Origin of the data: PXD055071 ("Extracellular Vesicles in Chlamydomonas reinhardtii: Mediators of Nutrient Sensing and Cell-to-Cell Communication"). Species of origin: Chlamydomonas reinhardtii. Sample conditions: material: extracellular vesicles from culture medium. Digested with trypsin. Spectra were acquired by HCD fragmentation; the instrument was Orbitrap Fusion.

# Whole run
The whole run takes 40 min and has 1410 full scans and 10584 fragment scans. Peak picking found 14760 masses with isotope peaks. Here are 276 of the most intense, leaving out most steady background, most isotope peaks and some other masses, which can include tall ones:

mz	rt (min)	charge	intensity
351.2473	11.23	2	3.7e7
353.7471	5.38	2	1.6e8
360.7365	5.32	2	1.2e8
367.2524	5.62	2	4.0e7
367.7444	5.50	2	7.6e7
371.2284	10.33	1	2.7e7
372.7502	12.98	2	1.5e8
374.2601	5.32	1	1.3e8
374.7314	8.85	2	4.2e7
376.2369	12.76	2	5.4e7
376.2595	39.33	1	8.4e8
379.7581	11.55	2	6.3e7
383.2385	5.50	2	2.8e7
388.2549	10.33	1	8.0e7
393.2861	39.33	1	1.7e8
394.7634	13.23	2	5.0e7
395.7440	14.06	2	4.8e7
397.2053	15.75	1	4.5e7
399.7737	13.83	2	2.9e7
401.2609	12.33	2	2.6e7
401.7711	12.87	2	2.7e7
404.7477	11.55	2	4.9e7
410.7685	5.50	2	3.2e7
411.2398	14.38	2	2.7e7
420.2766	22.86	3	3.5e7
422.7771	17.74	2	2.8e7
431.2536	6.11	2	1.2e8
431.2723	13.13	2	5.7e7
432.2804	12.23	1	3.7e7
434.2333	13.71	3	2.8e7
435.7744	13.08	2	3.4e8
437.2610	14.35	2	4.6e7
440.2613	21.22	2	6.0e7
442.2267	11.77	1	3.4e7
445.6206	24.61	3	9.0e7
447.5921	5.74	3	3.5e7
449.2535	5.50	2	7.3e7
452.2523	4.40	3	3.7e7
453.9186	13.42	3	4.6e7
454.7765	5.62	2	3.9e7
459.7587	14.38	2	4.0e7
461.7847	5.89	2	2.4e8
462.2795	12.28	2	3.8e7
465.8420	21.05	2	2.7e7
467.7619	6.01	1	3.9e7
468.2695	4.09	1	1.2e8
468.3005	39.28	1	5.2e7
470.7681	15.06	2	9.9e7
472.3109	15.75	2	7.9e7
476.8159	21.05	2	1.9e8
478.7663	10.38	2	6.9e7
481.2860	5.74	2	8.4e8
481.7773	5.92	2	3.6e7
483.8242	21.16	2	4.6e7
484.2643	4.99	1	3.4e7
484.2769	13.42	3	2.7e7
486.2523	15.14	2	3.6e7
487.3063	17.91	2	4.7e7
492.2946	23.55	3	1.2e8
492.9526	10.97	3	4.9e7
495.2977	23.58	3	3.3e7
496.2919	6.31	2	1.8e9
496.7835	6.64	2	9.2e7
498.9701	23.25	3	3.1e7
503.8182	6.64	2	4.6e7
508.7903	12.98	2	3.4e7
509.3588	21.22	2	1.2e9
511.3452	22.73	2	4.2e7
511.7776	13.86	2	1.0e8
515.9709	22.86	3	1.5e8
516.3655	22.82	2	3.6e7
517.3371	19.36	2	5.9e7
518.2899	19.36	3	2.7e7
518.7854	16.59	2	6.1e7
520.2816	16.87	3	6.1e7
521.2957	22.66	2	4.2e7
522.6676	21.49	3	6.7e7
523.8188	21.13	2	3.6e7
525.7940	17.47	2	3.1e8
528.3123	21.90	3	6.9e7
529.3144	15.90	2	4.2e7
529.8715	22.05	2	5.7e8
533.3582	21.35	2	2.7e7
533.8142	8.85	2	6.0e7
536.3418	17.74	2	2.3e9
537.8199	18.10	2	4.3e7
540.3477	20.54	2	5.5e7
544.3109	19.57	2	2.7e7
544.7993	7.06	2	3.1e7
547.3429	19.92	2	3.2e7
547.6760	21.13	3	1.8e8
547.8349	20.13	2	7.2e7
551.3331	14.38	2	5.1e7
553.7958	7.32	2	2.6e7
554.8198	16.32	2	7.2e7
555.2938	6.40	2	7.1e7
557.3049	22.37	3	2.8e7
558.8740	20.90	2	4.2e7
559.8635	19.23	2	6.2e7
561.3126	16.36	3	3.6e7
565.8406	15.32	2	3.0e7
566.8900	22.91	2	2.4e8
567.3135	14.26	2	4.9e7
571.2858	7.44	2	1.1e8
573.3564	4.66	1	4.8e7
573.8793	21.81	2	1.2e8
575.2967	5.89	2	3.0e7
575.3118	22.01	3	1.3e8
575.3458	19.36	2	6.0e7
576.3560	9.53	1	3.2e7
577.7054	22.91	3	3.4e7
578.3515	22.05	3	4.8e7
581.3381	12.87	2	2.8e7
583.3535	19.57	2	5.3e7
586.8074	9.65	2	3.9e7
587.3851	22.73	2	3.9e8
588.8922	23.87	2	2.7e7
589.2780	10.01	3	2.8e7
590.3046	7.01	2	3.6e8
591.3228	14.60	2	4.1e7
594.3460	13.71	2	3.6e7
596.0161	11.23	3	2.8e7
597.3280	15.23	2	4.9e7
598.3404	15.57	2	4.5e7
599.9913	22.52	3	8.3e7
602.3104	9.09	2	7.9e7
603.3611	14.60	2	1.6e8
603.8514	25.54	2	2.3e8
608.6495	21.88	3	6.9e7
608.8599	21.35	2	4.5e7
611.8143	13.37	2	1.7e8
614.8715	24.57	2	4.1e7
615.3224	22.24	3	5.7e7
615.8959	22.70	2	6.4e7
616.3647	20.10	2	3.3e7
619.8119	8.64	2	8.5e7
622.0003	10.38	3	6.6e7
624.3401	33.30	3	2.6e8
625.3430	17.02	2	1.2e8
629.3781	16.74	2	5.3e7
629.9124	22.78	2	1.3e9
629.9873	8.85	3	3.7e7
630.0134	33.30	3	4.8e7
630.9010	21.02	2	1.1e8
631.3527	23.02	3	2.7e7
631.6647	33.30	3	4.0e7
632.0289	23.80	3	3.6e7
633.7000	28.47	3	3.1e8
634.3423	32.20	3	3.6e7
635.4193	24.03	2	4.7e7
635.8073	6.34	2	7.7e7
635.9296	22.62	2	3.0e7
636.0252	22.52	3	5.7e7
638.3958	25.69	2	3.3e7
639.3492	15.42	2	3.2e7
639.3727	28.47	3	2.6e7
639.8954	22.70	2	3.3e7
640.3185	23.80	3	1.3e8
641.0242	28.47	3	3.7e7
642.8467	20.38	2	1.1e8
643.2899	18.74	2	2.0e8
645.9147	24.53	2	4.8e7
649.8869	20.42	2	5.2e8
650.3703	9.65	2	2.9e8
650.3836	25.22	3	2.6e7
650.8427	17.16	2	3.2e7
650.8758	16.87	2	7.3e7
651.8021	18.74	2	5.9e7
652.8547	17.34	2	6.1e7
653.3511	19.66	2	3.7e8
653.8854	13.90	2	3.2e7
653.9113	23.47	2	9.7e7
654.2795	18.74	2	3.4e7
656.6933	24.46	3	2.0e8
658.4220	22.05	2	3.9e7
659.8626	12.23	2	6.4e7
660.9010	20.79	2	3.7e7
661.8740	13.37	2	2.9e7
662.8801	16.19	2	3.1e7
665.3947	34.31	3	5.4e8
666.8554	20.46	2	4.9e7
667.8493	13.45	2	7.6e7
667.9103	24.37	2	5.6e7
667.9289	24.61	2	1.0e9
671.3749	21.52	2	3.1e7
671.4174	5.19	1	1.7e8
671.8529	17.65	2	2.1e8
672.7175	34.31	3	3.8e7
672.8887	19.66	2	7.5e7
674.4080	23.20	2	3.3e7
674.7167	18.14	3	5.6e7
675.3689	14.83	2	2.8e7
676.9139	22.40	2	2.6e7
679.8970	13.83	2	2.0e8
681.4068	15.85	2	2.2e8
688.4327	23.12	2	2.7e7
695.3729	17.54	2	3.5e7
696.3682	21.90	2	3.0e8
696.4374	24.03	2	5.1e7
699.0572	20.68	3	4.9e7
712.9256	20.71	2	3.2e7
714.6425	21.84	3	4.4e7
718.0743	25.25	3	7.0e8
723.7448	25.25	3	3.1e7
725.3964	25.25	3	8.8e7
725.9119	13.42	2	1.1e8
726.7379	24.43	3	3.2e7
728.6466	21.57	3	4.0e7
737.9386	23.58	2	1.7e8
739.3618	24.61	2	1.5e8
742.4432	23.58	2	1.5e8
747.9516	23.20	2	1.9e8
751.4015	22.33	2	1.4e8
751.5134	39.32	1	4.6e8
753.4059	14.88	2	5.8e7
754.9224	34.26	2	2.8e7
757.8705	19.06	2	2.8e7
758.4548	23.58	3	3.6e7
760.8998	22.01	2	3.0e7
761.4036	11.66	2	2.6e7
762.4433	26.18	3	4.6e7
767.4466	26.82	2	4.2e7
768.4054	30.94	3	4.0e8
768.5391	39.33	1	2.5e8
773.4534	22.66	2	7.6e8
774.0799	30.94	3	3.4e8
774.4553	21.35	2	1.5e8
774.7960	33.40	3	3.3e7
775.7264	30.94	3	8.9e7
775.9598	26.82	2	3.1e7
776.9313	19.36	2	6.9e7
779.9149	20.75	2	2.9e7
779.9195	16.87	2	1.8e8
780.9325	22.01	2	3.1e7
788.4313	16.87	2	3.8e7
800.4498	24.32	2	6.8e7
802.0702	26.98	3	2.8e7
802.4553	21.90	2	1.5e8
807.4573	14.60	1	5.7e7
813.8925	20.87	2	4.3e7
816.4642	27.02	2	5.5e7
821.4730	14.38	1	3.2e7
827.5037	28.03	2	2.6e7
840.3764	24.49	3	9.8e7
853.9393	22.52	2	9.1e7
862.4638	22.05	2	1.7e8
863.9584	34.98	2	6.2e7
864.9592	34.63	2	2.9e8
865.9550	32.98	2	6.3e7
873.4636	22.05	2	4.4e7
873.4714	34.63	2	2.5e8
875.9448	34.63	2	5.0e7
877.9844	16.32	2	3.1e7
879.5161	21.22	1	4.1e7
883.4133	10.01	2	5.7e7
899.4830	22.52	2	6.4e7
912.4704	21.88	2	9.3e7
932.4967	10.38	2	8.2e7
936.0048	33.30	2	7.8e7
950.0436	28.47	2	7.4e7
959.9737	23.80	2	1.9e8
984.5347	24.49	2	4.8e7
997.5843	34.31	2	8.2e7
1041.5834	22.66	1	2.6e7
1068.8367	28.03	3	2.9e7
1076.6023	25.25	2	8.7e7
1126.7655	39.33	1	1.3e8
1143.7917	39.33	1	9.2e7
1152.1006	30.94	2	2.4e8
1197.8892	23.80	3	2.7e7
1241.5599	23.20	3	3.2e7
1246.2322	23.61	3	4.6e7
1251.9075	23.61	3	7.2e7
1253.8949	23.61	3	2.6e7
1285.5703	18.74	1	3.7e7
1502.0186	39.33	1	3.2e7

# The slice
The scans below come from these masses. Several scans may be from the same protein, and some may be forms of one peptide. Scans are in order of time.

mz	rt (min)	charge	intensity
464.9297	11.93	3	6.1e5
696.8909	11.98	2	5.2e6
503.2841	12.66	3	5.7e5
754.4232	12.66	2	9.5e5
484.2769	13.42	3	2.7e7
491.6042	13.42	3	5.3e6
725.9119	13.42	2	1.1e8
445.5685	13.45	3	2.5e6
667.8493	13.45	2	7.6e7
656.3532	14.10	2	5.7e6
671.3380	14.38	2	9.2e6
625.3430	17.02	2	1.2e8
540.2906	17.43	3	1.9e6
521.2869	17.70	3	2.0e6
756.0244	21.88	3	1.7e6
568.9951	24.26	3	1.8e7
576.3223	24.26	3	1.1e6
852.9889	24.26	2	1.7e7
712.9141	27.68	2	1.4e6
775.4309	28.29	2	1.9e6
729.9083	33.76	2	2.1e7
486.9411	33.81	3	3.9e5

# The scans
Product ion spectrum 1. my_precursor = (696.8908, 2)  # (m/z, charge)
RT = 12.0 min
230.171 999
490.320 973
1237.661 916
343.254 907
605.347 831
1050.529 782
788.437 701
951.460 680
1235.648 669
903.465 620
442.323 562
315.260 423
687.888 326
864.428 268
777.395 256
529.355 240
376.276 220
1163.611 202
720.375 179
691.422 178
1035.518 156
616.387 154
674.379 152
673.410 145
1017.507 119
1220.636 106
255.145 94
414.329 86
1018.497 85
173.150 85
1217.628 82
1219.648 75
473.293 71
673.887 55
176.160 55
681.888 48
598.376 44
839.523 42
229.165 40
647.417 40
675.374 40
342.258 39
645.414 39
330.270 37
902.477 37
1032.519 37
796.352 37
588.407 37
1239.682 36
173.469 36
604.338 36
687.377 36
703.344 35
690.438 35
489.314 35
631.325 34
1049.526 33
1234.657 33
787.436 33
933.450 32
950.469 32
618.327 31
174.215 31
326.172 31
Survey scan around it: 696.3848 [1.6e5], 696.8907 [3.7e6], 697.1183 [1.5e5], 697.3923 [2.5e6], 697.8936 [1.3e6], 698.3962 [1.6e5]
Assigned peaks:
  230.171 whole tag
  315.260 a1
  343.254 b1
  376.276 y1
  414.329 a2
  442.323 b2
  473.293 y2-NH3
  490.320 y2
  529.355 b3
  598.376 b4-H2O
  605.347 y3
  616.387 b4
  645.414 a5
  673.410 b5
  687.888 precursor-H2O²⁺
  703.344 y4-NH3
  720.375 y4
  777.395 y5
  788.437 b6
  864.428 y6
  903.465 b7
  933.450 y7-H2O
  951.460 y7
  1017.507 b8
  1032.519 y8-H2O
  1050.529 y8
Best candidate: [TMT6plex]-IVSSGN[Deamidated]DNK[TMT6plex]
Confidence: firm, 99%

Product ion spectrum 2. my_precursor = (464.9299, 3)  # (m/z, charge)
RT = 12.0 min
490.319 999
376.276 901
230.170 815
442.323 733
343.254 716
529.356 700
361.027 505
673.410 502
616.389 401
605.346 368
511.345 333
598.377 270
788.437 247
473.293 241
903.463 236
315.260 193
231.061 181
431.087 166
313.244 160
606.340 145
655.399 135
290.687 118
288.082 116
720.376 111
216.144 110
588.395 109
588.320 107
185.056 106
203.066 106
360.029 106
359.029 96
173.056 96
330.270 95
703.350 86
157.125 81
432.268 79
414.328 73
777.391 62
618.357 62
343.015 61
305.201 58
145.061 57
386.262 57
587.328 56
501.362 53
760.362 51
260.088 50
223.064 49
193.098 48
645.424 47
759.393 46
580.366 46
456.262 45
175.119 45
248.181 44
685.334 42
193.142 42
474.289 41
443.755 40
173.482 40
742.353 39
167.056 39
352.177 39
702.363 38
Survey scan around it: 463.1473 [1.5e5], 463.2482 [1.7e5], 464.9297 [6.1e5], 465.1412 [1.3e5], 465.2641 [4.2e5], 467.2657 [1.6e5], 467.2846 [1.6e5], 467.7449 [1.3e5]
The same neutral mass as scan 1, at another charge and at about the same time. The peaks in common include that scan's b5, b6, b7, y1, y2, y3, y4 and y5.
Assigned peaks:
  145.061 internal SG
  173.056 internal GN[Deamidated]
  203.066 internal N[Deamidated]D-CO
  230.170 whole tag
  231.061 internal N[Deamidated]D
  260.088 internal SGN[Deamidated]
  288.082 internal GN[Deamidated]D
  315.260 a1
  343.254 b1
  352.177 y4-NH3²⁺
  376.276 y1
  414.328 a2
  442.323 b2
  473.293 y2-NH3
  490.319 y2
  501.362 a3
  511.345 b3-H2O
  529.356 b3
  588.320 y3-NH3
  588.395 a4
  598.377 b4-H2O
  605.346 y3
  616.389 b4
  655.399 b5-H2O
  673.410 b5
  702.363 y4-H2O
  703.350 y4-NH3
  720.376 y4
  760.362 y5-NH3
  777.391 y5
  788.437 b6
  903.463 b7
Best candidate: [TMT6plex]-IVSSGN[Deamidated]DNK[TMT6plex]
Confidence: firm, 99%

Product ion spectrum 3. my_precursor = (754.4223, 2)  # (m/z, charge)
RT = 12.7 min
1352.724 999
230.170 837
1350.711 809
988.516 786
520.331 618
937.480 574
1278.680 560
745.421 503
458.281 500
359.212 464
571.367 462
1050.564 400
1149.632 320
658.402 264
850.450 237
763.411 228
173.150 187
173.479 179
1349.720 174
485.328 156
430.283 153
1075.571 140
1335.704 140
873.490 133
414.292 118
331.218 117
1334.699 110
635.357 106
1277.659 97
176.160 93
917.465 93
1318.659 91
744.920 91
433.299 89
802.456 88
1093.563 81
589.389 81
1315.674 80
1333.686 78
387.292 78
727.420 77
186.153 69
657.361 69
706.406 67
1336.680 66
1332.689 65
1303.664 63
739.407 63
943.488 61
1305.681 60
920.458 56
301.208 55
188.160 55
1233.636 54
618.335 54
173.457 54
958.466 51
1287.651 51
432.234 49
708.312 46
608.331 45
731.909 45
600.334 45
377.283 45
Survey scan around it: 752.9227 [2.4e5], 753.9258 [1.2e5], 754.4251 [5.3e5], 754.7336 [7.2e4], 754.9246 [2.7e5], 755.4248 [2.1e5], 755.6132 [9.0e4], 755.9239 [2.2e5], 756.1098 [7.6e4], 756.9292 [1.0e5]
Assigned peaks: no assignments
Best candidate: unidentified

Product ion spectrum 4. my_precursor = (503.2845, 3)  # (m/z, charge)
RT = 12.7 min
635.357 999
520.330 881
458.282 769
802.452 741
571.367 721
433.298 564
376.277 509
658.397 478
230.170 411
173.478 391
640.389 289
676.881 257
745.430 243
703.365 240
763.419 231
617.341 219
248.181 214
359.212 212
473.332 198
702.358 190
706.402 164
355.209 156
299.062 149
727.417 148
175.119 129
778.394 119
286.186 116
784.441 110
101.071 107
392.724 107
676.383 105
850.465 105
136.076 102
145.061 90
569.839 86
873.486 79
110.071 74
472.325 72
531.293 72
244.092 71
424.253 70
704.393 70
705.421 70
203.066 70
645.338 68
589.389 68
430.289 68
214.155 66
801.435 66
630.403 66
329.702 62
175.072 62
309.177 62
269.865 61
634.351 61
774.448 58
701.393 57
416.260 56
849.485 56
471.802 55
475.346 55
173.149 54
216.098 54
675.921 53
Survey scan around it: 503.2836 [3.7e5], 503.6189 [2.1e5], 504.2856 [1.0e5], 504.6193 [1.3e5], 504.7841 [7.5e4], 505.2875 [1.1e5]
Assigned peaks: no assignments
Best candidate: no peptide assigned

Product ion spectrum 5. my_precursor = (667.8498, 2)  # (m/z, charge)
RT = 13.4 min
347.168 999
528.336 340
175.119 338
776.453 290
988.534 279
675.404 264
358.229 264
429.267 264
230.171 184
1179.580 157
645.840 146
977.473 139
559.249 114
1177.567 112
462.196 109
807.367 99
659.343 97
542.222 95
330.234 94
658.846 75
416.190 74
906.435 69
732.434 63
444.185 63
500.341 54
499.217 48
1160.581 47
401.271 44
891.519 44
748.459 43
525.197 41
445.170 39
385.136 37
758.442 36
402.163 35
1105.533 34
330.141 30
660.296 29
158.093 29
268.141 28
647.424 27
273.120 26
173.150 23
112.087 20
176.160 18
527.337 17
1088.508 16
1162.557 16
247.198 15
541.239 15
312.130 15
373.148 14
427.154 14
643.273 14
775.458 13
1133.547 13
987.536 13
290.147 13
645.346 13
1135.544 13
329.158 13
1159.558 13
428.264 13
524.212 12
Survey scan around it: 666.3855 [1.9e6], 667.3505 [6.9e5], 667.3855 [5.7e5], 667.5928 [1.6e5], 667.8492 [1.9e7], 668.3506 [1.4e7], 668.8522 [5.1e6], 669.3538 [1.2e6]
Assigned peaks:
  112.087 imm R-NH3
  158.093 y1-NH3
  175.119 y1
  230.171 whole tag
  273.120 y2-NH3
  290.147 y2
  329.158 y3-H2O
  330.141 y3-NH3
  330.234 a1
  347.168 y3
  358.229 b1
  385.136 internal PN[Deamidated]GD
  401.271 a2
  429.267 b2
  444.185 y4-H2O
  445.170 y4-NH3
  462.196 y4
  500.341 a3
  528.336 b3
  541.239 y5-H2O
  542.222 y5-NH3
  559.249 y5
  643.273 y6-NH3
  658.846 precursor-H2O²⁺
  659.343 precursor-NH3²⁺
  660.296 y6
  675.404 b4
  748.459 a5
  758.442 b5-H2O
  776.453 b5
  807.367 y7
  906.435 y8
  977.473 y9
  988.534 b7
  1160.581 b9
Best candidate: [TMT6plex]-QAVFTPN[Deamidated]GDR
Confidence: firm, 99%

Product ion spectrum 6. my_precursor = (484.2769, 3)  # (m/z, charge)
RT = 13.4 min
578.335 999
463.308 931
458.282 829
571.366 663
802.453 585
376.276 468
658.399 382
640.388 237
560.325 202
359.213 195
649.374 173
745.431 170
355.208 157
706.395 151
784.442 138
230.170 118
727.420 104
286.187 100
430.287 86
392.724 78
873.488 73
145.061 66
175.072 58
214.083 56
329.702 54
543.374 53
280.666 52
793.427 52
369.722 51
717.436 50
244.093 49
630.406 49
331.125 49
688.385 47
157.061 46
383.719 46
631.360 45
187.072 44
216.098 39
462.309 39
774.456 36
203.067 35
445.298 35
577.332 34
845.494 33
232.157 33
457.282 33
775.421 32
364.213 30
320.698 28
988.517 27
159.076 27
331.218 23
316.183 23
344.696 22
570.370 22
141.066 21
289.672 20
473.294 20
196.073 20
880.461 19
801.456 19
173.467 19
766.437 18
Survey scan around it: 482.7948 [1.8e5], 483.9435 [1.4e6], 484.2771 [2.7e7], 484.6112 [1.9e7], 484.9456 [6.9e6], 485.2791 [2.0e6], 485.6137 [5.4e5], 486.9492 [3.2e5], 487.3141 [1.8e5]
Assigned peaks:
  145.061 internal SG
  157.061 internal SS-H2O
  159.076 internal AD-CO
  175.072 internal SS
  187.072 internal AD
  203.067 internal DS
  216.098 internal SGA
  230.170 whole tag
  232.157 y2²⁺
  244.093 internal GAD
  280.666 y3-H2O²⁺
  289.672 y3²⁺
  316.183 y4-H2O²⁺
  331.125 internal SGAD
  331.218 a1
  344.696 y5-H2O²⁺
  359.213 b1
  376.276 y1
  430.287 a2
  445.298 y2-H2O
  458.282 b2
  463.308 y2
  543.374 a3
  560.325 y3-H2O
  571.366 b3
  578.335 y3
  630.406 a4
  631.360 y4-H2O
  640.388 b4-H2O
  649.374 y4
  658.399 b4
  688.385 y5-H2O
  706.395 y5
  717.436 a5
  727.420 b5-H2O
  745.431 b5
  774.456 a6
  775.421 y6-H2O
  784.442 b6-H2O
  793.427 y6
  802.453 b6
  845.494 a7
  873.488 b7
  880.461 y7
  988.517 b8
Best candidate: [TMT6plex]-EVLSSGADSK[TMT6plex]
Confidence: firm, 99%

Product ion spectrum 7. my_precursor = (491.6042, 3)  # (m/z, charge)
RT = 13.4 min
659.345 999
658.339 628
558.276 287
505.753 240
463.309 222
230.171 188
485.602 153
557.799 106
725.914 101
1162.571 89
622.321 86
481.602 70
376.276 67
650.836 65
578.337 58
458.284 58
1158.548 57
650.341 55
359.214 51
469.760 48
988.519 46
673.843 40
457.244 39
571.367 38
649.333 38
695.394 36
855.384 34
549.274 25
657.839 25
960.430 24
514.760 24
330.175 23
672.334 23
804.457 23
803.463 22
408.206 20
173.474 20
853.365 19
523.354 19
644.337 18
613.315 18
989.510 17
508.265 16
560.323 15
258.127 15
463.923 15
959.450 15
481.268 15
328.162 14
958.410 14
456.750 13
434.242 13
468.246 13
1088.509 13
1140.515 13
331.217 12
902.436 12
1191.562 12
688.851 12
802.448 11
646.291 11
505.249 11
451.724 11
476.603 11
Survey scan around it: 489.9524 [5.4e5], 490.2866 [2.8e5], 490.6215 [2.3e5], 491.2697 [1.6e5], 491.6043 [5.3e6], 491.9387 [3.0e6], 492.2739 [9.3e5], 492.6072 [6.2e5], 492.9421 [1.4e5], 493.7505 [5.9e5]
Compared with scan 6, the neutral mass is about 21.98 Da heavier. Recurring here: that scan's b1, b2, b3, b6, y1 and y2. Shifted by that mass: scan 6's y7 to 902.436.
Assigned peaks:
  230.171 whole tag
  331.217 a1
  359.214 b1
  376.276 y1
  408.206 y6²⁺
  451.724 y7²⁺
  458.284 b2
  463.309 y2
  485.602 precursor-H2O³⁺
  508.265 y8²⁺
  557.799 y9²⁺
  571.367 b3
  802.448 b6
  902.436 y7
Best candidate: [TMT6plex]-EVLSSGADSK[TMT6plex] plus a sodium ion in place of a proton (+21.982 Da), site not determined
Confidence: good, 90%

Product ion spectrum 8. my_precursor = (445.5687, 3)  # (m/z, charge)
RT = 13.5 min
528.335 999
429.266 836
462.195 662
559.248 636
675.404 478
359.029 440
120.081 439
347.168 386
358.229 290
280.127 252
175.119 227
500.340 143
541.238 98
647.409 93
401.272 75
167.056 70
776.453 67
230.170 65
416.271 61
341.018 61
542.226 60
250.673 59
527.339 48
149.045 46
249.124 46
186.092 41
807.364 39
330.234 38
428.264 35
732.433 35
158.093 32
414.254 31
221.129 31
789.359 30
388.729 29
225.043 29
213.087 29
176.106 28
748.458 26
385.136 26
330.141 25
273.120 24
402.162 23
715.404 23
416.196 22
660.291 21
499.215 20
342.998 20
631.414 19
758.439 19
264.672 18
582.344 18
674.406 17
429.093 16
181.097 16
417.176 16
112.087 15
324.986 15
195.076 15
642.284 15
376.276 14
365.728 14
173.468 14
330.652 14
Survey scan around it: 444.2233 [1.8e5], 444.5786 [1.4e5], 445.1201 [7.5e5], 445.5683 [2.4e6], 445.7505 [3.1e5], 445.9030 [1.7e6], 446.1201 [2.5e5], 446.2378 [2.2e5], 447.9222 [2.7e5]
The same neutral mass as scan 5, at another charge and at about the same time. Shared peaks include that scan's b4, b5, y1, y3, y4, y5, y6 and y7.
Assigned peaks:
  112.087 imm R-NH3
  120.081 imm F
  158.093 y1-NH3
  175.119 y1
  213.087 internal PN[Deamidated]
  221.129 internal FT-CO
  230.170 whole tag
  249.124 internal FT
  273.120 y2-NH3
  280.127 y5²⁺
  330.141 y3-NH3
  330.234 a1
  330.652 y6²⁺
  347.168 y3
  358.229 b1
  385.136 internal PN[Deamidated]GD
  401.272 a2
  429.266 b2
  462.195 y4
  500.340 a3
  528.335 b3
  541.238 y5-H2O
  542.226 y5-NH3
  559.248 y5
  642.284 y6-H2O
  647.409 a4
  660.291 y6
  675.404 b4
  748.458 a5
  758.439 b5-H2O
  776.453 b5
  789.359 y7-H2O
  807.364 y7
Best candidate: [TMT6plex]-QAVFTPN[Deamidated]GDR
Confidence: firm, 99%

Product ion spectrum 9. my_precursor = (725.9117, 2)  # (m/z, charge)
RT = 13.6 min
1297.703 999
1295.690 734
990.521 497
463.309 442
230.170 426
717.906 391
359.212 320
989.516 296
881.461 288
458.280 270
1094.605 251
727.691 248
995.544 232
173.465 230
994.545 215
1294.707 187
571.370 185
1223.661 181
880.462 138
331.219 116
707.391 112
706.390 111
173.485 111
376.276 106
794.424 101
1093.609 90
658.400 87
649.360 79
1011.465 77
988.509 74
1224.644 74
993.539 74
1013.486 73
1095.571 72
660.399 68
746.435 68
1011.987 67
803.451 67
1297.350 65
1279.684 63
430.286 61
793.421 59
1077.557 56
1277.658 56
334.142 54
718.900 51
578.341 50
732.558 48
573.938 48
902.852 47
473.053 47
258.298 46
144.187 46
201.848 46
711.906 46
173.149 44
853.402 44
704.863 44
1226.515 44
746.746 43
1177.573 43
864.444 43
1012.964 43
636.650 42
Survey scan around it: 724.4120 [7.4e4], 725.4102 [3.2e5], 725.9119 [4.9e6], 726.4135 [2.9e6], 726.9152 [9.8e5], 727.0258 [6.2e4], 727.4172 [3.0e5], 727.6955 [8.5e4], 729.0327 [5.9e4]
Same neutral mass as scan 6, at another charge and at about the same time. Recurring here: that scan's b8, y1, y2, y3, y4, y5, y6 and y7.
Assigned peaks:
  230.170 whole tag
  331.219 a1
  359.212 b1
  376.276 y1
  430.286 a2
  458.280 b2
  463.309 y2
  571.370 b3
  578.341 y3
  649.360 y4
  658.400 b4
  706.390 y5
  793.421 y6
  880.462 y7
  988.509 b8
  993.539 y8
Best candidate: [TMT6plex]-EVLSSGADSK[TMT6plex]
Confidence: firm, 99%

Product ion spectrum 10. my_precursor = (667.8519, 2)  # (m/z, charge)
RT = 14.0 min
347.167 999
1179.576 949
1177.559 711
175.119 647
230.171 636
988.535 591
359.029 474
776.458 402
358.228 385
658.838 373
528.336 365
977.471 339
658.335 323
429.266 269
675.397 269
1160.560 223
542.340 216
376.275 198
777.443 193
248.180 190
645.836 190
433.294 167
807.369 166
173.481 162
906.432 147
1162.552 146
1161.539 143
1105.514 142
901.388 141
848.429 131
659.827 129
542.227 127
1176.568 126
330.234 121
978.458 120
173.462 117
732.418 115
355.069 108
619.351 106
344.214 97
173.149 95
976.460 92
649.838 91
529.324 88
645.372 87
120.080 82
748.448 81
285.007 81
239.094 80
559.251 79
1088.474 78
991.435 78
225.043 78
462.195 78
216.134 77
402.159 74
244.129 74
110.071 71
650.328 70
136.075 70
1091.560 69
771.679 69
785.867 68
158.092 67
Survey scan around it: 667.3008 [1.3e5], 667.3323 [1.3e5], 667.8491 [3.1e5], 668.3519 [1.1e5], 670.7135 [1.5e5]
The same precursor as scan 5. Recurring here: scan 5's b7, y1, y3, y4, y5, y7, y8 and y9.
Assigned peaks:
  120.080 imm F
  158.092 y1-NH3
  175.119 y1
  230.171 whole tag
  330.234 a1
  347.167 y3
  358.228 b1
  429.266 b2
  462.195 y4
  528.336 b3
  542.227 y5-NH3
  559.251 y5
  658.838 precursor-H2O²⁺
  675.397 b4
  776.458 b5
  807.369 y7
  906.432 y8
  977.471 y9
  988.535 b7
Best candidate: [TMT6plex]-QAVFTPN[Deamidated]GDR
Confidence: firm, 99%

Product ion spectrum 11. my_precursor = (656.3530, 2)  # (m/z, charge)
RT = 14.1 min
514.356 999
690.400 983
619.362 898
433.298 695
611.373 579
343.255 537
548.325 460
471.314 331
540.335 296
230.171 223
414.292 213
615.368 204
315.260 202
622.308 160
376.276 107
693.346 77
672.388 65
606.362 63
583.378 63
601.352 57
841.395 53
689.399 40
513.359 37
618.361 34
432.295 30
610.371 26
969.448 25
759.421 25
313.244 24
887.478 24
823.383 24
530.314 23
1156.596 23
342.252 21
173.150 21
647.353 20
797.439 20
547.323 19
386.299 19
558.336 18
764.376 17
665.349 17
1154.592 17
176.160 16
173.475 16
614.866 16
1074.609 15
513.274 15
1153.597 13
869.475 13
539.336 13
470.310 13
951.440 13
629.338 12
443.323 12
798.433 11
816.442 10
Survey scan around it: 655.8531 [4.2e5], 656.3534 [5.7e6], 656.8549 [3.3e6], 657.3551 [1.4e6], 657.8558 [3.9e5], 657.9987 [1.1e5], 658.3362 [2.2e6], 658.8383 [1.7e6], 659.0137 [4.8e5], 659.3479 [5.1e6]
Assigned peaks:
  230.171 whole tag
  315.260 a1
  343.255 b1
  376.276 y1
  386.299 a2
  414.292 b2
  433.298 y2
  443.323 a3
  471.314 b3
  530.314 y3-H2O
  548.325 y3
  601.352 y4-H2O
  619.362 y4
  622.308 b4
  647.353 precursor-H2O²⁺
  665.349 a5
  672.388 y5-H2O
  690.400 y5
  693.346 b5
  764.376 b6
  823.383 y6-H2O
  841.395 y6
  951.440 y8-H2O
  969.448 y8
Best candidate: [TMT6plex]-IAGC[Trioxidation]AADGK[TMT6plex]
Confidence: good, 90%

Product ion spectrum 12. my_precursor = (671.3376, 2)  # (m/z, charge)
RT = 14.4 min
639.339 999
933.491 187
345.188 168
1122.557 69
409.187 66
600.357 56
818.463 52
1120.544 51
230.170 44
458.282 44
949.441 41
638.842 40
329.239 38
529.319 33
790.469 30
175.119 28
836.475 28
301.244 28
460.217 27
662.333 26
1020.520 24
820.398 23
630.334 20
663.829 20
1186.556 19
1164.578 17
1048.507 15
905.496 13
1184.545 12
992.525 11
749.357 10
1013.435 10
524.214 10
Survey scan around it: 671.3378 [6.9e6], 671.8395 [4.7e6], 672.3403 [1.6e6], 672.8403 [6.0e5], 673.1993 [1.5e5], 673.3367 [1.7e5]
Assigned peaks:
  175.119 y1
  230.170 whole tag
  301.244 a1
  329.239 b1
  345.188 y3-CH4SO
  409.187 y3
  458.282 b2
  460.217 y4-CH4SO
  524.214 y4
  529.319 b3
  600.357 b4
  639.339 precursor-CH4SO²⁺
  662.333 precursor-H2O²⁺
  749.357 y7-CH4SO
  790.469 a6
  818.463 b6
  820.398 y8-CH4SO
  905.496 a7
  933.491 b7
  949.441 y9-CH4SO
  992.525 a8
  1013.435 y9
  1020.520 b8
Best candidate: [TMT6plex]-VEAAAFN[Deamidated]SM[Oxidation]R
Confidence: firm, 99%

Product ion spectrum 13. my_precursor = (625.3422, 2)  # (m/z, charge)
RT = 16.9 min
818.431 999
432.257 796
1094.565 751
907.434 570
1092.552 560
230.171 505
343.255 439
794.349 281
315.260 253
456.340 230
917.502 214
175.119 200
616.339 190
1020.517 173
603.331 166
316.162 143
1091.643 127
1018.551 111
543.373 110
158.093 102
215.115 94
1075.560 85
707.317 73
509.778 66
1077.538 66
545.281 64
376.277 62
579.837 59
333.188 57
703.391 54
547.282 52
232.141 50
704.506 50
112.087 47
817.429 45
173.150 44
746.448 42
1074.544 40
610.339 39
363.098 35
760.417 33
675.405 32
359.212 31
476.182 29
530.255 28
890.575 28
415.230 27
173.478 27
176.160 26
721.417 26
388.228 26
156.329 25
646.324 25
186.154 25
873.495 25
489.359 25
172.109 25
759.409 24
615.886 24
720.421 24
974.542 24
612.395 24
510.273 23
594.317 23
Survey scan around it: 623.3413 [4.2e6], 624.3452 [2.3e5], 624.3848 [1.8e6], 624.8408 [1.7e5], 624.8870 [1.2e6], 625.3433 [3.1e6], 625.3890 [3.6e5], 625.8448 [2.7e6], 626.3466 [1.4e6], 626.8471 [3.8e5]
Assigned peaks:
  112.087 imm R-NH3
  158.093 y1-NH3
  175.119 y1
  215.115 y2-NH3
  230.171 whole tag
  232.141 y2
  315.260 a1
  316.162 y3-NH3
  333.188 y3
  343.255 b1
  363.098 internal SC[Carbamidomethyl]D
  415.230 y4-NH3
  432.257 y4
  456.340 b2
  476.182 internal LSC[Carbamidomethyl]D
  530.255 y5-NH3
  543.373 b3
  547.282 y5
  616.339 precursor-H2O²⁺
  707.317 y6
  794.349 y7
  818.431 b5
  907.434 y8
  917.502 b6
  1018.551 b7
  1075.560 b8
Best candidate: [TMT6plex]-ILSC[Carbamidomethyl]DVTGR
Confidence: firm, 99%

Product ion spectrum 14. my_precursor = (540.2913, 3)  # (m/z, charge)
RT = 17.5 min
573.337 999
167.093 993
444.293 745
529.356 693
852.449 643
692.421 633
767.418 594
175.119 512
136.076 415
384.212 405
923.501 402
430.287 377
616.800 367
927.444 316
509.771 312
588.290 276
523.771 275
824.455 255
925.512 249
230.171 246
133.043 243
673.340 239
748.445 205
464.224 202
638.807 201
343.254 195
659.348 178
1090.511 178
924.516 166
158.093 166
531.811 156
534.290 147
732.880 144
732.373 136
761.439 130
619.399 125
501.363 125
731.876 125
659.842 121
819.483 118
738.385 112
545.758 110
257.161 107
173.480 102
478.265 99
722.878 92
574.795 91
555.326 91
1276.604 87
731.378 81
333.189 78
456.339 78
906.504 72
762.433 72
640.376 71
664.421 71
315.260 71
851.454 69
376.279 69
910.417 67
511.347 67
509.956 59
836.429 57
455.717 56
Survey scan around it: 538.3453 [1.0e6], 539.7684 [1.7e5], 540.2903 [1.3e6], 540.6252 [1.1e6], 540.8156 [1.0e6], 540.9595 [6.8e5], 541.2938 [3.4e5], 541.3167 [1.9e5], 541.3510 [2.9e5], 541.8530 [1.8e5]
Assigned peaks:
  133.043 imm C(cam)
  136.076 imm Y
  158.093 y1-NH3
  175.119 y1
  230.171 whole tag
  257.161 y2-NH3
  315.260 a1
  343.254 b1
  384.212 y6²⁺
  430.287 b2
  444.293 y4
  455.717 y7-NH3²⁺
  464.224 y7²⁺
  501.363 a3
  511.347 b3-H2O
  523.771 b6²⁺
  529.356 b3
  534.290 precursor-H2O³⁺
  545.758 y8²⁺
  555.326 y5-H2O
  573.337 y5
  588.290 b7²⁺
  616.800 b8²⁺
  638.807 y10²⁺
  664.421 a4
  673.340 b9²⁺
  692.421 b4
  722.878 b10²⁺
  767.418 y6
  824.455 a5
  852.449 b5
  910.417 y7-NH3
  927.444 y7
  1090.511 y8
  1276.604 y10
Best candidate: [TMT6plex]-ISVYC[Carbamidomethyl]H[Carbamidomethyl]EGLVR
Confidence: good, 90%

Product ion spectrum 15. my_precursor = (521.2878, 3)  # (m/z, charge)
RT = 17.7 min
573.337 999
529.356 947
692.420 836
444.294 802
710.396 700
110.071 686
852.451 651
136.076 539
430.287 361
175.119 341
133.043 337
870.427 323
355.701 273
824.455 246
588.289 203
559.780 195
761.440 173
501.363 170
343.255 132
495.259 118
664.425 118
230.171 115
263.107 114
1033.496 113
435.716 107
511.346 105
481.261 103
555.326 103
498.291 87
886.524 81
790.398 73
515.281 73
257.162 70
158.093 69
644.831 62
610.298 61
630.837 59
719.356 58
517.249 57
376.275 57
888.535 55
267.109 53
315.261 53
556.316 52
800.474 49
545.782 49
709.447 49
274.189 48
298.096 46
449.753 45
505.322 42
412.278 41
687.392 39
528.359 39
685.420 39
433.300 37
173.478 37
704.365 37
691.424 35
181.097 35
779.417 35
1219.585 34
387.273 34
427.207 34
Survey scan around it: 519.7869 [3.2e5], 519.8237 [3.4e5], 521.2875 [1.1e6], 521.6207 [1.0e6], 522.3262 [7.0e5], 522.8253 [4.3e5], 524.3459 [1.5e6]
Relative to scan 14, this peptide measures about 57.01 Da lighter. Shared peaks include that scan's b1, b2, b3, b4, b5, y1, y4 and y5. Shifted by that mass, divided by the ion's charge: that scan's b6²⁺ to 495.259, b7²⁺ to 559.780, b8²⁺ to 588.289, b9²⁺ to 644.831, y6 to 710.396.
Assigned peaks:
  110.071 imm H
  133.043 imm C(cam)
  136.076 imm Y
  158.093 y1-NH3
  175.119 y1
  230.171 whole tag
  257.162 y2-NH3
  267.109 internal HE
  274.189 y2
  298.096 internal C[Carbamidomethyl]H
  315.261 a1
  343.255 b1
  355.701 y6²⁺
  387.273 y3
  412.278 b2-H2O
  427.207 y7-NH3²⁺
  430.287 b2
  435.716 y7²⁺
  444.294 y4
  495.259 b6²⁺
  501.363 a3
  511.346 b3-H2O
  515.281 precursor-H2O³⁺
  517.249 y8²⁺
  529.356 b3
  555.326 y5-H2O
  559.780 b7²⁺
  573.337 y5
  588.289 b8²⁺
  610.298 y10²⁺
  644.831 b9²⁺
  664.425 a4
  692.420 b4
  710.396 y6
  824.455 a5
  852.451 b5
  870.427 y7
  1033.496 y8
  1219.585 y10
Best candidate: [TMT6plex]-ISVYC[Carbamidomethyl]HEGLVR
Confidence: good, 90%

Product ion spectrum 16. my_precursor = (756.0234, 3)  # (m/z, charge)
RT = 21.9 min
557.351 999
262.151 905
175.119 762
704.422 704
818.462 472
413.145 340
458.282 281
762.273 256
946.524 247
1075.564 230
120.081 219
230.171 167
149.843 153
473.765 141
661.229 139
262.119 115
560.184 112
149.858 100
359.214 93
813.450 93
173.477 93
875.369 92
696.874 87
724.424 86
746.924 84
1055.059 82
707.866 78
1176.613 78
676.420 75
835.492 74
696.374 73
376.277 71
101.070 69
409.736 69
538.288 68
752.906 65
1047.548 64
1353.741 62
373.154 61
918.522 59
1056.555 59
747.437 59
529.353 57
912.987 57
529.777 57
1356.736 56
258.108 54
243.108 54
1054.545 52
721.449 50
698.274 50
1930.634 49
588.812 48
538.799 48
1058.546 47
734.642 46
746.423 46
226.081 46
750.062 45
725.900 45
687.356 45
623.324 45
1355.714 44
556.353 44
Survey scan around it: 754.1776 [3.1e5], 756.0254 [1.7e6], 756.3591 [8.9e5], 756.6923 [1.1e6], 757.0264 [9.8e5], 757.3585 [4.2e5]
Assigned peaks:
  101.070 imm Q
  120.081 imm F
  175.119 y1
  230.171 whole tag
  243.108 internal NQ
  258.108 internal QE
  262.119 internal FN
  262.151 y2
  359.214 b1
  413.145 y3
  458.282 b2
  529.353 a3
  557.351 b3
  560.184 y4
  661.229 y5
  698.274 y6-CH4SO
  704.422 b4
  762.273 y6
  818.462 b5
  875.369 y7
  918.522 a6
  946.524 b6
  1058.546 b7-NH3
  1075.564 b7
  1176.613 b8
Best candidate: [TMT6plex]-EVVFNQETSQLTTM[Oxidation]C[Trioxidation]SR
Confidence: good, 90%

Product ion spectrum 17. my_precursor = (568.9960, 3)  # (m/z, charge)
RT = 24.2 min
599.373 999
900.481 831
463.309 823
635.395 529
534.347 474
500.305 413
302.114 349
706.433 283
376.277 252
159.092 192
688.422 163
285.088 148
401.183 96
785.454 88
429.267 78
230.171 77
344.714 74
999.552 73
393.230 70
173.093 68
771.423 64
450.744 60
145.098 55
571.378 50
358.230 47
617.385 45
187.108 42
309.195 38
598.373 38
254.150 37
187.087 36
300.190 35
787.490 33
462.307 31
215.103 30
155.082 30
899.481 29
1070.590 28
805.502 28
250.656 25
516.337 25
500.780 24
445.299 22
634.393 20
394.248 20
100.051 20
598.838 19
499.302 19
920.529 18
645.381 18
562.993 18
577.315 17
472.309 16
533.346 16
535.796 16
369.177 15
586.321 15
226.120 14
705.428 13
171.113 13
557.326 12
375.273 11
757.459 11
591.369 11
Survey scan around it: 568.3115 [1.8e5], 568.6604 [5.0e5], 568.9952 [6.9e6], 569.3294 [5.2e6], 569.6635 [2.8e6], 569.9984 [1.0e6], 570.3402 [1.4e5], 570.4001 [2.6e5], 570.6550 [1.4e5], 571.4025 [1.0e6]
Assigned peaks:
  145.098 internal AT-CO
  155.082 internal AT-H2O
  159.092 imm W
  171.113 internal AV
  173.093 internal AT
  187.108 internal DV-CO
  215.103 internal DV
  230.171 whole tag
  302.114 internal WD
  309.195 y4-H2O²⁺
  344.714 y5-H2O²⁺
  358.230 b1
  376.277 y1
  394.248 y6-H2O²⁺
  401.183 internal VWD
  429.267 b2
  445.299 y2-H2O
  463.309 y2
  472.309 a3
  500.305 b3
  516.337 y3-H2O
  534.347 y3
  562.993 precursor-H2O³⁺
  571.378 a4
  599.373 b4
  617.385 y4-H2O
  635.395 y4
  688.422 y5-H2O
  706.433 y5
  757.459 a5
  785.454 b5
  787.490 y6-H2O
  805.502 y6
  900.481 b6
  920.529 y7
  999.552 b7
  1070.590 b8
Best candidate: [TMT6plex]-QAAVWDVATASK[TMT6plex]
Confidence: firm, 99%

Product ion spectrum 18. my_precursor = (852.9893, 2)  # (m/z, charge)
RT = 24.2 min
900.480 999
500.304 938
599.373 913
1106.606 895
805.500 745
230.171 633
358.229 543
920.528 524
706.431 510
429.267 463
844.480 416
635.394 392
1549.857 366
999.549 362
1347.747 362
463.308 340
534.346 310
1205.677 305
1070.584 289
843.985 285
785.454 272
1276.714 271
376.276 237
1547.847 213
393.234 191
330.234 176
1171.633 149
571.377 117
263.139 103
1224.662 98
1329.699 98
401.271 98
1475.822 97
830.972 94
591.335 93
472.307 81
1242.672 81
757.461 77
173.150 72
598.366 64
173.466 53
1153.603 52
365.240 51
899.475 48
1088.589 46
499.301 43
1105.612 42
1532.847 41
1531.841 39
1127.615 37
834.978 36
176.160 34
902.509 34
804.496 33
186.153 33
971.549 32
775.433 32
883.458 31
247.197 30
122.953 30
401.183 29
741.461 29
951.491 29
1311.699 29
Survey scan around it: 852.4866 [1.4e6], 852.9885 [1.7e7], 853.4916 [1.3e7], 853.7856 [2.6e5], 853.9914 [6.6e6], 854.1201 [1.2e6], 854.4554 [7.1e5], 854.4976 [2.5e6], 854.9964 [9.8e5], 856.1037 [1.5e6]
Same neutral mass as scan 17, in a different charge state and at about the same time. Recurring here: scan 17's b8, y1, y2, y3, y4, y5, y6 and y7.
Assigned peaks:
  230.171 whole tag
  330.234 a1
  358.229 b1
  376.276 y1
  401.183 internal VWD
  401.271 a2
  429.267 b2
  463.308 y2
  472.307 a3
  500.304 b3
  534.346 y3
  571.377 a4
  599.373 b4
  635.394 y4
  706.431 y5
  757.461 a5
  785.454 b5
  805.500 y6
  843.985 precursor-H2O²⁺
  844.480 precursor-NH3²⁺
  883.458 b6-NH3
  900.480 b6
  902.509 y7-H2O
  920.528 y7
  971.549 a7
  999.549 b7
  1070.584 b8
  1088.589 y8-H2O
  1106.606 y8
  1171.633 b9
  1205.677 y9
  1224.662 b10-H2O
  1242.672 b10
  1276.714 y10
  1311.699 b11-H2O
  1329.699 b11
  1347.747 y11
Best candidate: [TMT6plex]-QAAVWDVATASK[TMT6plex]
Confidence: firm, 99%

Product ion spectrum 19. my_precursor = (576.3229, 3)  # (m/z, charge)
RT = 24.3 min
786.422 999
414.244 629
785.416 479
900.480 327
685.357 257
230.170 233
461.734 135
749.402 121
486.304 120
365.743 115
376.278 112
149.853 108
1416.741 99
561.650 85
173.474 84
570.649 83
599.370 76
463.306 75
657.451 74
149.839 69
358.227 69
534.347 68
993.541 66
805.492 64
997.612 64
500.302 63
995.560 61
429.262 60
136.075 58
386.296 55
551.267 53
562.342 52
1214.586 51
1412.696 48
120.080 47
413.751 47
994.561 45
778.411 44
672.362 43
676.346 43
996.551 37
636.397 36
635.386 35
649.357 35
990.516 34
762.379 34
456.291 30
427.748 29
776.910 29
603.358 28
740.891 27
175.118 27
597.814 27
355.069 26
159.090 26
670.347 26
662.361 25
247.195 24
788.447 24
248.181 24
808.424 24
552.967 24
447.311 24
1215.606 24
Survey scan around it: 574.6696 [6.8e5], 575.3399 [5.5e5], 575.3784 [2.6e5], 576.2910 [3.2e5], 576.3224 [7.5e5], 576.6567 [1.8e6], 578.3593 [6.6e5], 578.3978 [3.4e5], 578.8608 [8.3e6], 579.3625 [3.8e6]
Compared with scan 17, this peptide measures about 21.98 Da heavier. Shared peaks include that scan's b2, b3, b4, y1, y2, y3, y4 and y6.
Assigned peaks:
  159.090 imm W
  230.170 whole tag
  358.227 b1
  376.278 y1
  429.262 b2
  463.306 y2
  500.302 b3
  534.347 y3
  570.649 precursor-NH3³⁺
  599.370 b4
  635.386 y4
  685.357 y11²⁺
  805.492 y6
Best candidate: [TMT6plex]-QAAVWDVATASK[TMT6plex] with a sodium ion in place of a proton (+21.982 Da); the site is not settled
Confidence: good, 90%

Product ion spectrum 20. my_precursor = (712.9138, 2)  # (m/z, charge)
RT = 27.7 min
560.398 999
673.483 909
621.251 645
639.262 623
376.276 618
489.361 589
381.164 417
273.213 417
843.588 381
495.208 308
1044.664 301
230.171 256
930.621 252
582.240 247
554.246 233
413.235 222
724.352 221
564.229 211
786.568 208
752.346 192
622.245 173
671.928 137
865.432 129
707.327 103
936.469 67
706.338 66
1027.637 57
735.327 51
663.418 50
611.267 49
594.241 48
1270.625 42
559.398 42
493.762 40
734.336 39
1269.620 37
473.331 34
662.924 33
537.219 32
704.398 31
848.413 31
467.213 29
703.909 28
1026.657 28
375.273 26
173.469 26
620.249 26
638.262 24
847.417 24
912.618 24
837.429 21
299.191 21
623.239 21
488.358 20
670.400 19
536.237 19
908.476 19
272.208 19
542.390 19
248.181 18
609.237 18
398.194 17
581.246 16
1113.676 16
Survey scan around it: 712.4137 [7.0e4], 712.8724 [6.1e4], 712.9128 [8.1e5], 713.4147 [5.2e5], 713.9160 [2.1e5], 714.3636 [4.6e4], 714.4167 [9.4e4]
Assigned peaks:
  230.171 whole tag
  376.276 y1
  381.164 b1
  467.213 a2
  489.361 y2
  495.208 b2
  542.390 y3-H2O
  554.246 a3
  560.398 y3
  564.229 b3-H2O
  582.240 b3
  611.267 a4
  621.251 b4-H2O
  639.262 b4
  673.483 y4
  703.909 precursor-H2O²⁺
  704.398 precursor-NH3²⁺
  724.352 a5
  734.336 b5-H2O
  752.346 b5
  786.568 y5
  843.588 y6
  847.417 b6-H2O
  865.432 b6
  908.476 a7
  912.618 y7-H2O
  930.621 y7
  936.469 b7
  1026.657 y8-H2O
  1027.637 y8-NH3
  1044.664 y8
Best candidate: [TMT6plex]-C[Trioxidation]NSGLLALK[TMT6plex]
Confidence: good, 90%

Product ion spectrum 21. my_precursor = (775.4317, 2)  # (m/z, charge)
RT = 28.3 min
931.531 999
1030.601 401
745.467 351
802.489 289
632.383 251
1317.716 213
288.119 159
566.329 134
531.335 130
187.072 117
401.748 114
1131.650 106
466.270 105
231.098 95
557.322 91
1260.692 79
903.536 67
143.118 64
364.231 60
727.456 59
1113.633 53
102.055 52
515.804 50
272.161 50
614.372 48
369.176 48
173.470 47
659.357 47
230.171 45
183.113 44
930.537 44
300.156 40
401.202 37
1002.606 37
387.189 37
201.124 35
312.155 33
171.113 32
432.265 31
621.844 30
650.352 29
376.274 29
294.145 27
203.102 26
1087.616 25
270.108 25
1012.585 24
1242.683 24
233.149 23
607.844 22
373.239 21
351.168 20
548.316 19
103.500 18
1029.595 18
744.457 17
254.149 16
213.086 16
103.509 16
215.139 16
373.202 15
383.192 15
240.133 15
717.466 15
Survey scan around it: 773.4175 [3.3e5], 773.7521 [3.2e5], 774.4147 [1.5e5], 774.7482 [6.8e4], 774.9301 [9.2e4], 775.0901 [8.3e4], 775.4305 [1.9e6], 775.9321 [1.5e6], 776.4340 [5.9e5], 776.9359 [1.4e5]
Assigned peaks:
  102.055 y1-H2O
  143.118 internal LG-CO
  171.113 internal LG
  183.113 internal TV-H2O
  187.072 internal GE
  201.124 internal TV
  203.102 internal TE-CO
  213.086 internal TE-H2O
  215.139 y2-H2O
  230.171 whole tag
  231.098 internal TE
  233.149 y2
  270.108 internal TEG-H2O
  272.161 y3-H2O
  288.119 internal TEG
  300.156 internal LGE
  387.189 internal GEVT
  401.202 y4-H2O
  432.265 b2
  531.335 b3
  614.372 b4-H2O
  632.383 b4
  727.456 b5-H2O
  745.467 b5
  802.489 b6
  903.536 a7
  931.531 b7
  1002.606 a8
  1012.585 b8-H2O
  1030.601 b8
  1113.633 b9-H2O
  1131.650 b9
  1242.683 b10-H2O
  1260.692 b10
  1317.716 b11
Best candidate: [TMT6plex]-TTVTLGEVTEGIT
Confidence: firm, 99%

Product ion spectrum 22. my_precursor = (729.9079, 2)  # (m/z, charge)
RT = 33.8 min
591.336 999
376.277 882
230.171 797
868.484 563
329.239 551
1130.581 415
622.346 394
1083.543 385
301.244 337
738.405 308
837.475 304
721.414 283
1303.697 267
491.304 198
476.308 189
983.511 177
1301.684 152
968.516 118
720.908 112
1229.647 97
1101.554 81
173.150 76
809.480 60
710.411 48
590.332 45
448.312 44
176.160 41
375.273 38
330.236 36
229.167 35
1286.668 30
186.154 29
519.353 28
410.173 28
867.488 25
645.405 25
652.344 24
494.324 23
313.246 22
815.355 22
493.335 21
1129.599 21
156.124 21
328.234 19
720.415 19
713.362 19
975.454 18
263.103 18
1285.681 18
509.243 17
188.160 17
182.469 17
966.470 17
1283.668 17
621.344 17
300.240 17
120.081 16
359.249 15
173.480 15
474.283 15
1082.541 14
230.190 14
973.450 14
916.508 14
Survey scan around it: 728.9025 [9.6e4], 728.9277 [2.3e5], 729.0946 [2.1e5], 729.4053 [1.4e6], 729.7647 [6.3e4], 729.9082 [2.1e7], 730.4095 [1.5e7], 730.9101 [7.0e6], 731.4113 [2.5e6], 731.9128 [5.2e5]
Assigned peaks:
  120.081 imm F
  230.171 whole tag
  263.103 internal FD
  301.244 a1
  329.239 b1
  359.249 y1-NH3
  376.277 y1
  410.173 internal FDF
  448.312 a2
  474.283 y2-NH3
  476.308 b2
  491.304 y2
  509.243 internal FDFV
  591.336 b3
  622.346 y3
  710.411 a4
  720.908 precursor-H2O²⁺
  721.414 y4
  738.405 b4
  809.480 a5
  837.475 b5
  868.484 y5
  968.516 b6
  983.511 y6
  1083.543 b7
  1130.581 y7
Best candidate: [TMT6plex]-VFDFVMDK[TMT6plex]
Confidence: firm, 99%

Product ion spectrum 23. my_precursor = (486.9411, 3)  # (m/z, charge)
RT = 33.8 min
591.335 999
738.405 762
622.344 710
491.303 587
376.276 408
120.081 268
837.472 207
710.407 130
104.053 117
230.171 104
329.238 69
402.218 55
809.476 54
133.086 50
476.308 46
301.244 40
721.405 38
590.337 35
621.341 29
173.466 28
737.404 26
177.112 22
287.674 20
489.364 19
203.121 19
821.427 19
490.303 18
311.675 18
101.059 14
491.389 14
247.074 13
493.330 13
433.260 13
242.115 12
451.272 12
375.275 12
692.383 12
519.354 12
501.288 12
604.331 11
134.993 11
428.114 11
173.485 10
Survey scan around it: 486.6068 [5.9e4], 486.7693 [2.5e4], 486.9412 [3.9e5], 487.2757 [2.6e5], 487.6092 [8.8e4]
The same neutral mass as scan 22, in a different charge state and at about the same time. Recurring here: scan 22's b1, b2, b3, b4, b5, y1, y2 and y3.
Assigned peaks:
  104.053 imm M
  120.081 imm F
  230.171 whole tag
  247.074 internal MD
  301.244 a1
  311.675 y3²⁺
  329.238 b1
  376.276 y1
  476.308 b2
  491.303 y2
  591.335 b3
  604.331 y3-H2O
  622.344 y3
  710.407 a4
  738.405 b4
  809.476 a5
  837.472 b5
Best candidate: [TMT6plex]-VFDFVMDK[TMT6plex]
Confidence: firm, 99%

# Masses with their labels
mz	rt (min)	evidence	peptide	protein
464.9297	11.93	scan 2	[TMT6plex]-IVSSGN[Deamidated]DNK[TMT6plex]	Ion transport domain-containing protein (A0A2K3DA34)
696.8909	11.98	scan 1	[TMT6plex]-IVSSGN[Deamidated]DNK[TMT6plex]	Ion transport domain-containing protein (A0A2K3DA34)
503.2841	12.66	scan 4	unlabelled	-
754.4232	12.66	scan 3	unlabelled	-
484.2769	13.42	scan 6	[TMT6plex]-EVLSSGADSK[TMT6plex]	Ion transport domain-containing protein (A0A2K3DA34)
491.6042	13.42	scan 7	[TMT6plex]-EVLSSGADSK[TMT6plex] with a sodium ion in place of a proton (+21.982 Da); the site is not settled	Ion transport domain-containing protein (A0A2K3DA34)
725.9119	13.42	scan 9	[TMT6plex]-EVLSSGADSK[TMT6plex]	Ion transport domain-containing protein (A0A2K3DA34)
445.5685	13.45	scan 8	[TMT6plex]-QAVFTPN[Deamidated]GDR	Ion transport domain-containing protein (A0A2K3DA34)
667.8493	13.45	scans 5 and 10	[TMT6plex]-QAVFTPN[Deamidated]GDR	Ion transport domain-containing protein (A0A2K3DA34)
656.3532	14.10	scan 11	[TMT6plex]-IAGC[Trioxidation]AADGK[TMT6plex]	Ion transport domain-containing protein (A0A2K3DA34)
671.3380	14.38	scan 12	[TMT6plex]-VEAAAFN[Deamidated]SM[Oxidation]R	Ion transport domain-containing protein (A0A2K3DA34)
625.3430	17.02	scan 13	[TMT6plex]-ILSC[Carbamidomethyl]DVTGR	Ion transport domain-containing protein (A0A2K3DA34)
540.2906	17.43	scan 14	[TMT6plex]-ISVYC[Carbamidomethyl]H[Carbamidomethyl]EGLVR	Ion transport domain-containing protein (A0A2K3DA34)
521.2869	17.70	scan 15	[TMT6plex]-ISVYC[Carbamidomethyl]HEGLVR	Ion transport domain-containing protein (A0A2K3DA34)
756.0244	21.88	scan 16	[TMT6plex]-EVVFNQETSQLTTM[Oxidation]C[Trioxidation]SR	Ion transport domain-containing protein (A0A2K3DA34)
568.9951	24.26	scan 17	[TMT6plex]-QAAVWDVATASK[TMT6plex]	Ion transport domain-containing protein (A0A2K3DA34)
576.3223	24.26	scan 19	[TMT6plex]-QAAVWDVATASK[TMT6plex] and a sodium ion in place of a proton (+21.982 Da), position not fixed by the fragments	Ion transport domain-containing protein (A0A2K3DA34)
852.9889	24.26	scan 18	[TMT6plex]-QAAVWDVATASK[TMT6plex]	Ion transport domain-containing protein (A0A2K3DA34)
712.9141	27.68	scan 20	[TMT6plex]-C[Trioxidation]NSGLLALK[TMT6plex]	Ion transport domain-containing protein (A0A2K3DA34)
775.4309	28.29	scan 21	[TMT6plex]-TTVTLGEVTEGIT	Ion transport domain-containing protein (A0A2K3DA34)
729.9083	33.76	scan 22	[TMT6plex]-VFDFVMDK[TMT6plex]	Ion transport domain-containing protein (A0A2K3DA34)
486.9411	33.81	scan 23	[TMT6plex]-VFDFVMDK[TMT6plex]	Ion transport domain-containing protein (A0A2K3DA34)

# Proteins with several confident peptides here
- Scans 1, 2, 5, 6, 7, 8, 9, 10, 11, 12, 13, 14, 15, 16, 17, 18, 19, 20, 21, 22 and 23: 12 peptides of Ion transport domain-containing protein (CHLRE_10g434600v5, A0A2K3DA34). These scans cover residues 40-48, 128-140, 267-296, 372-380, 444-453, 498-506, 616-644, 647-654 and 791-800 of its 1857 residues.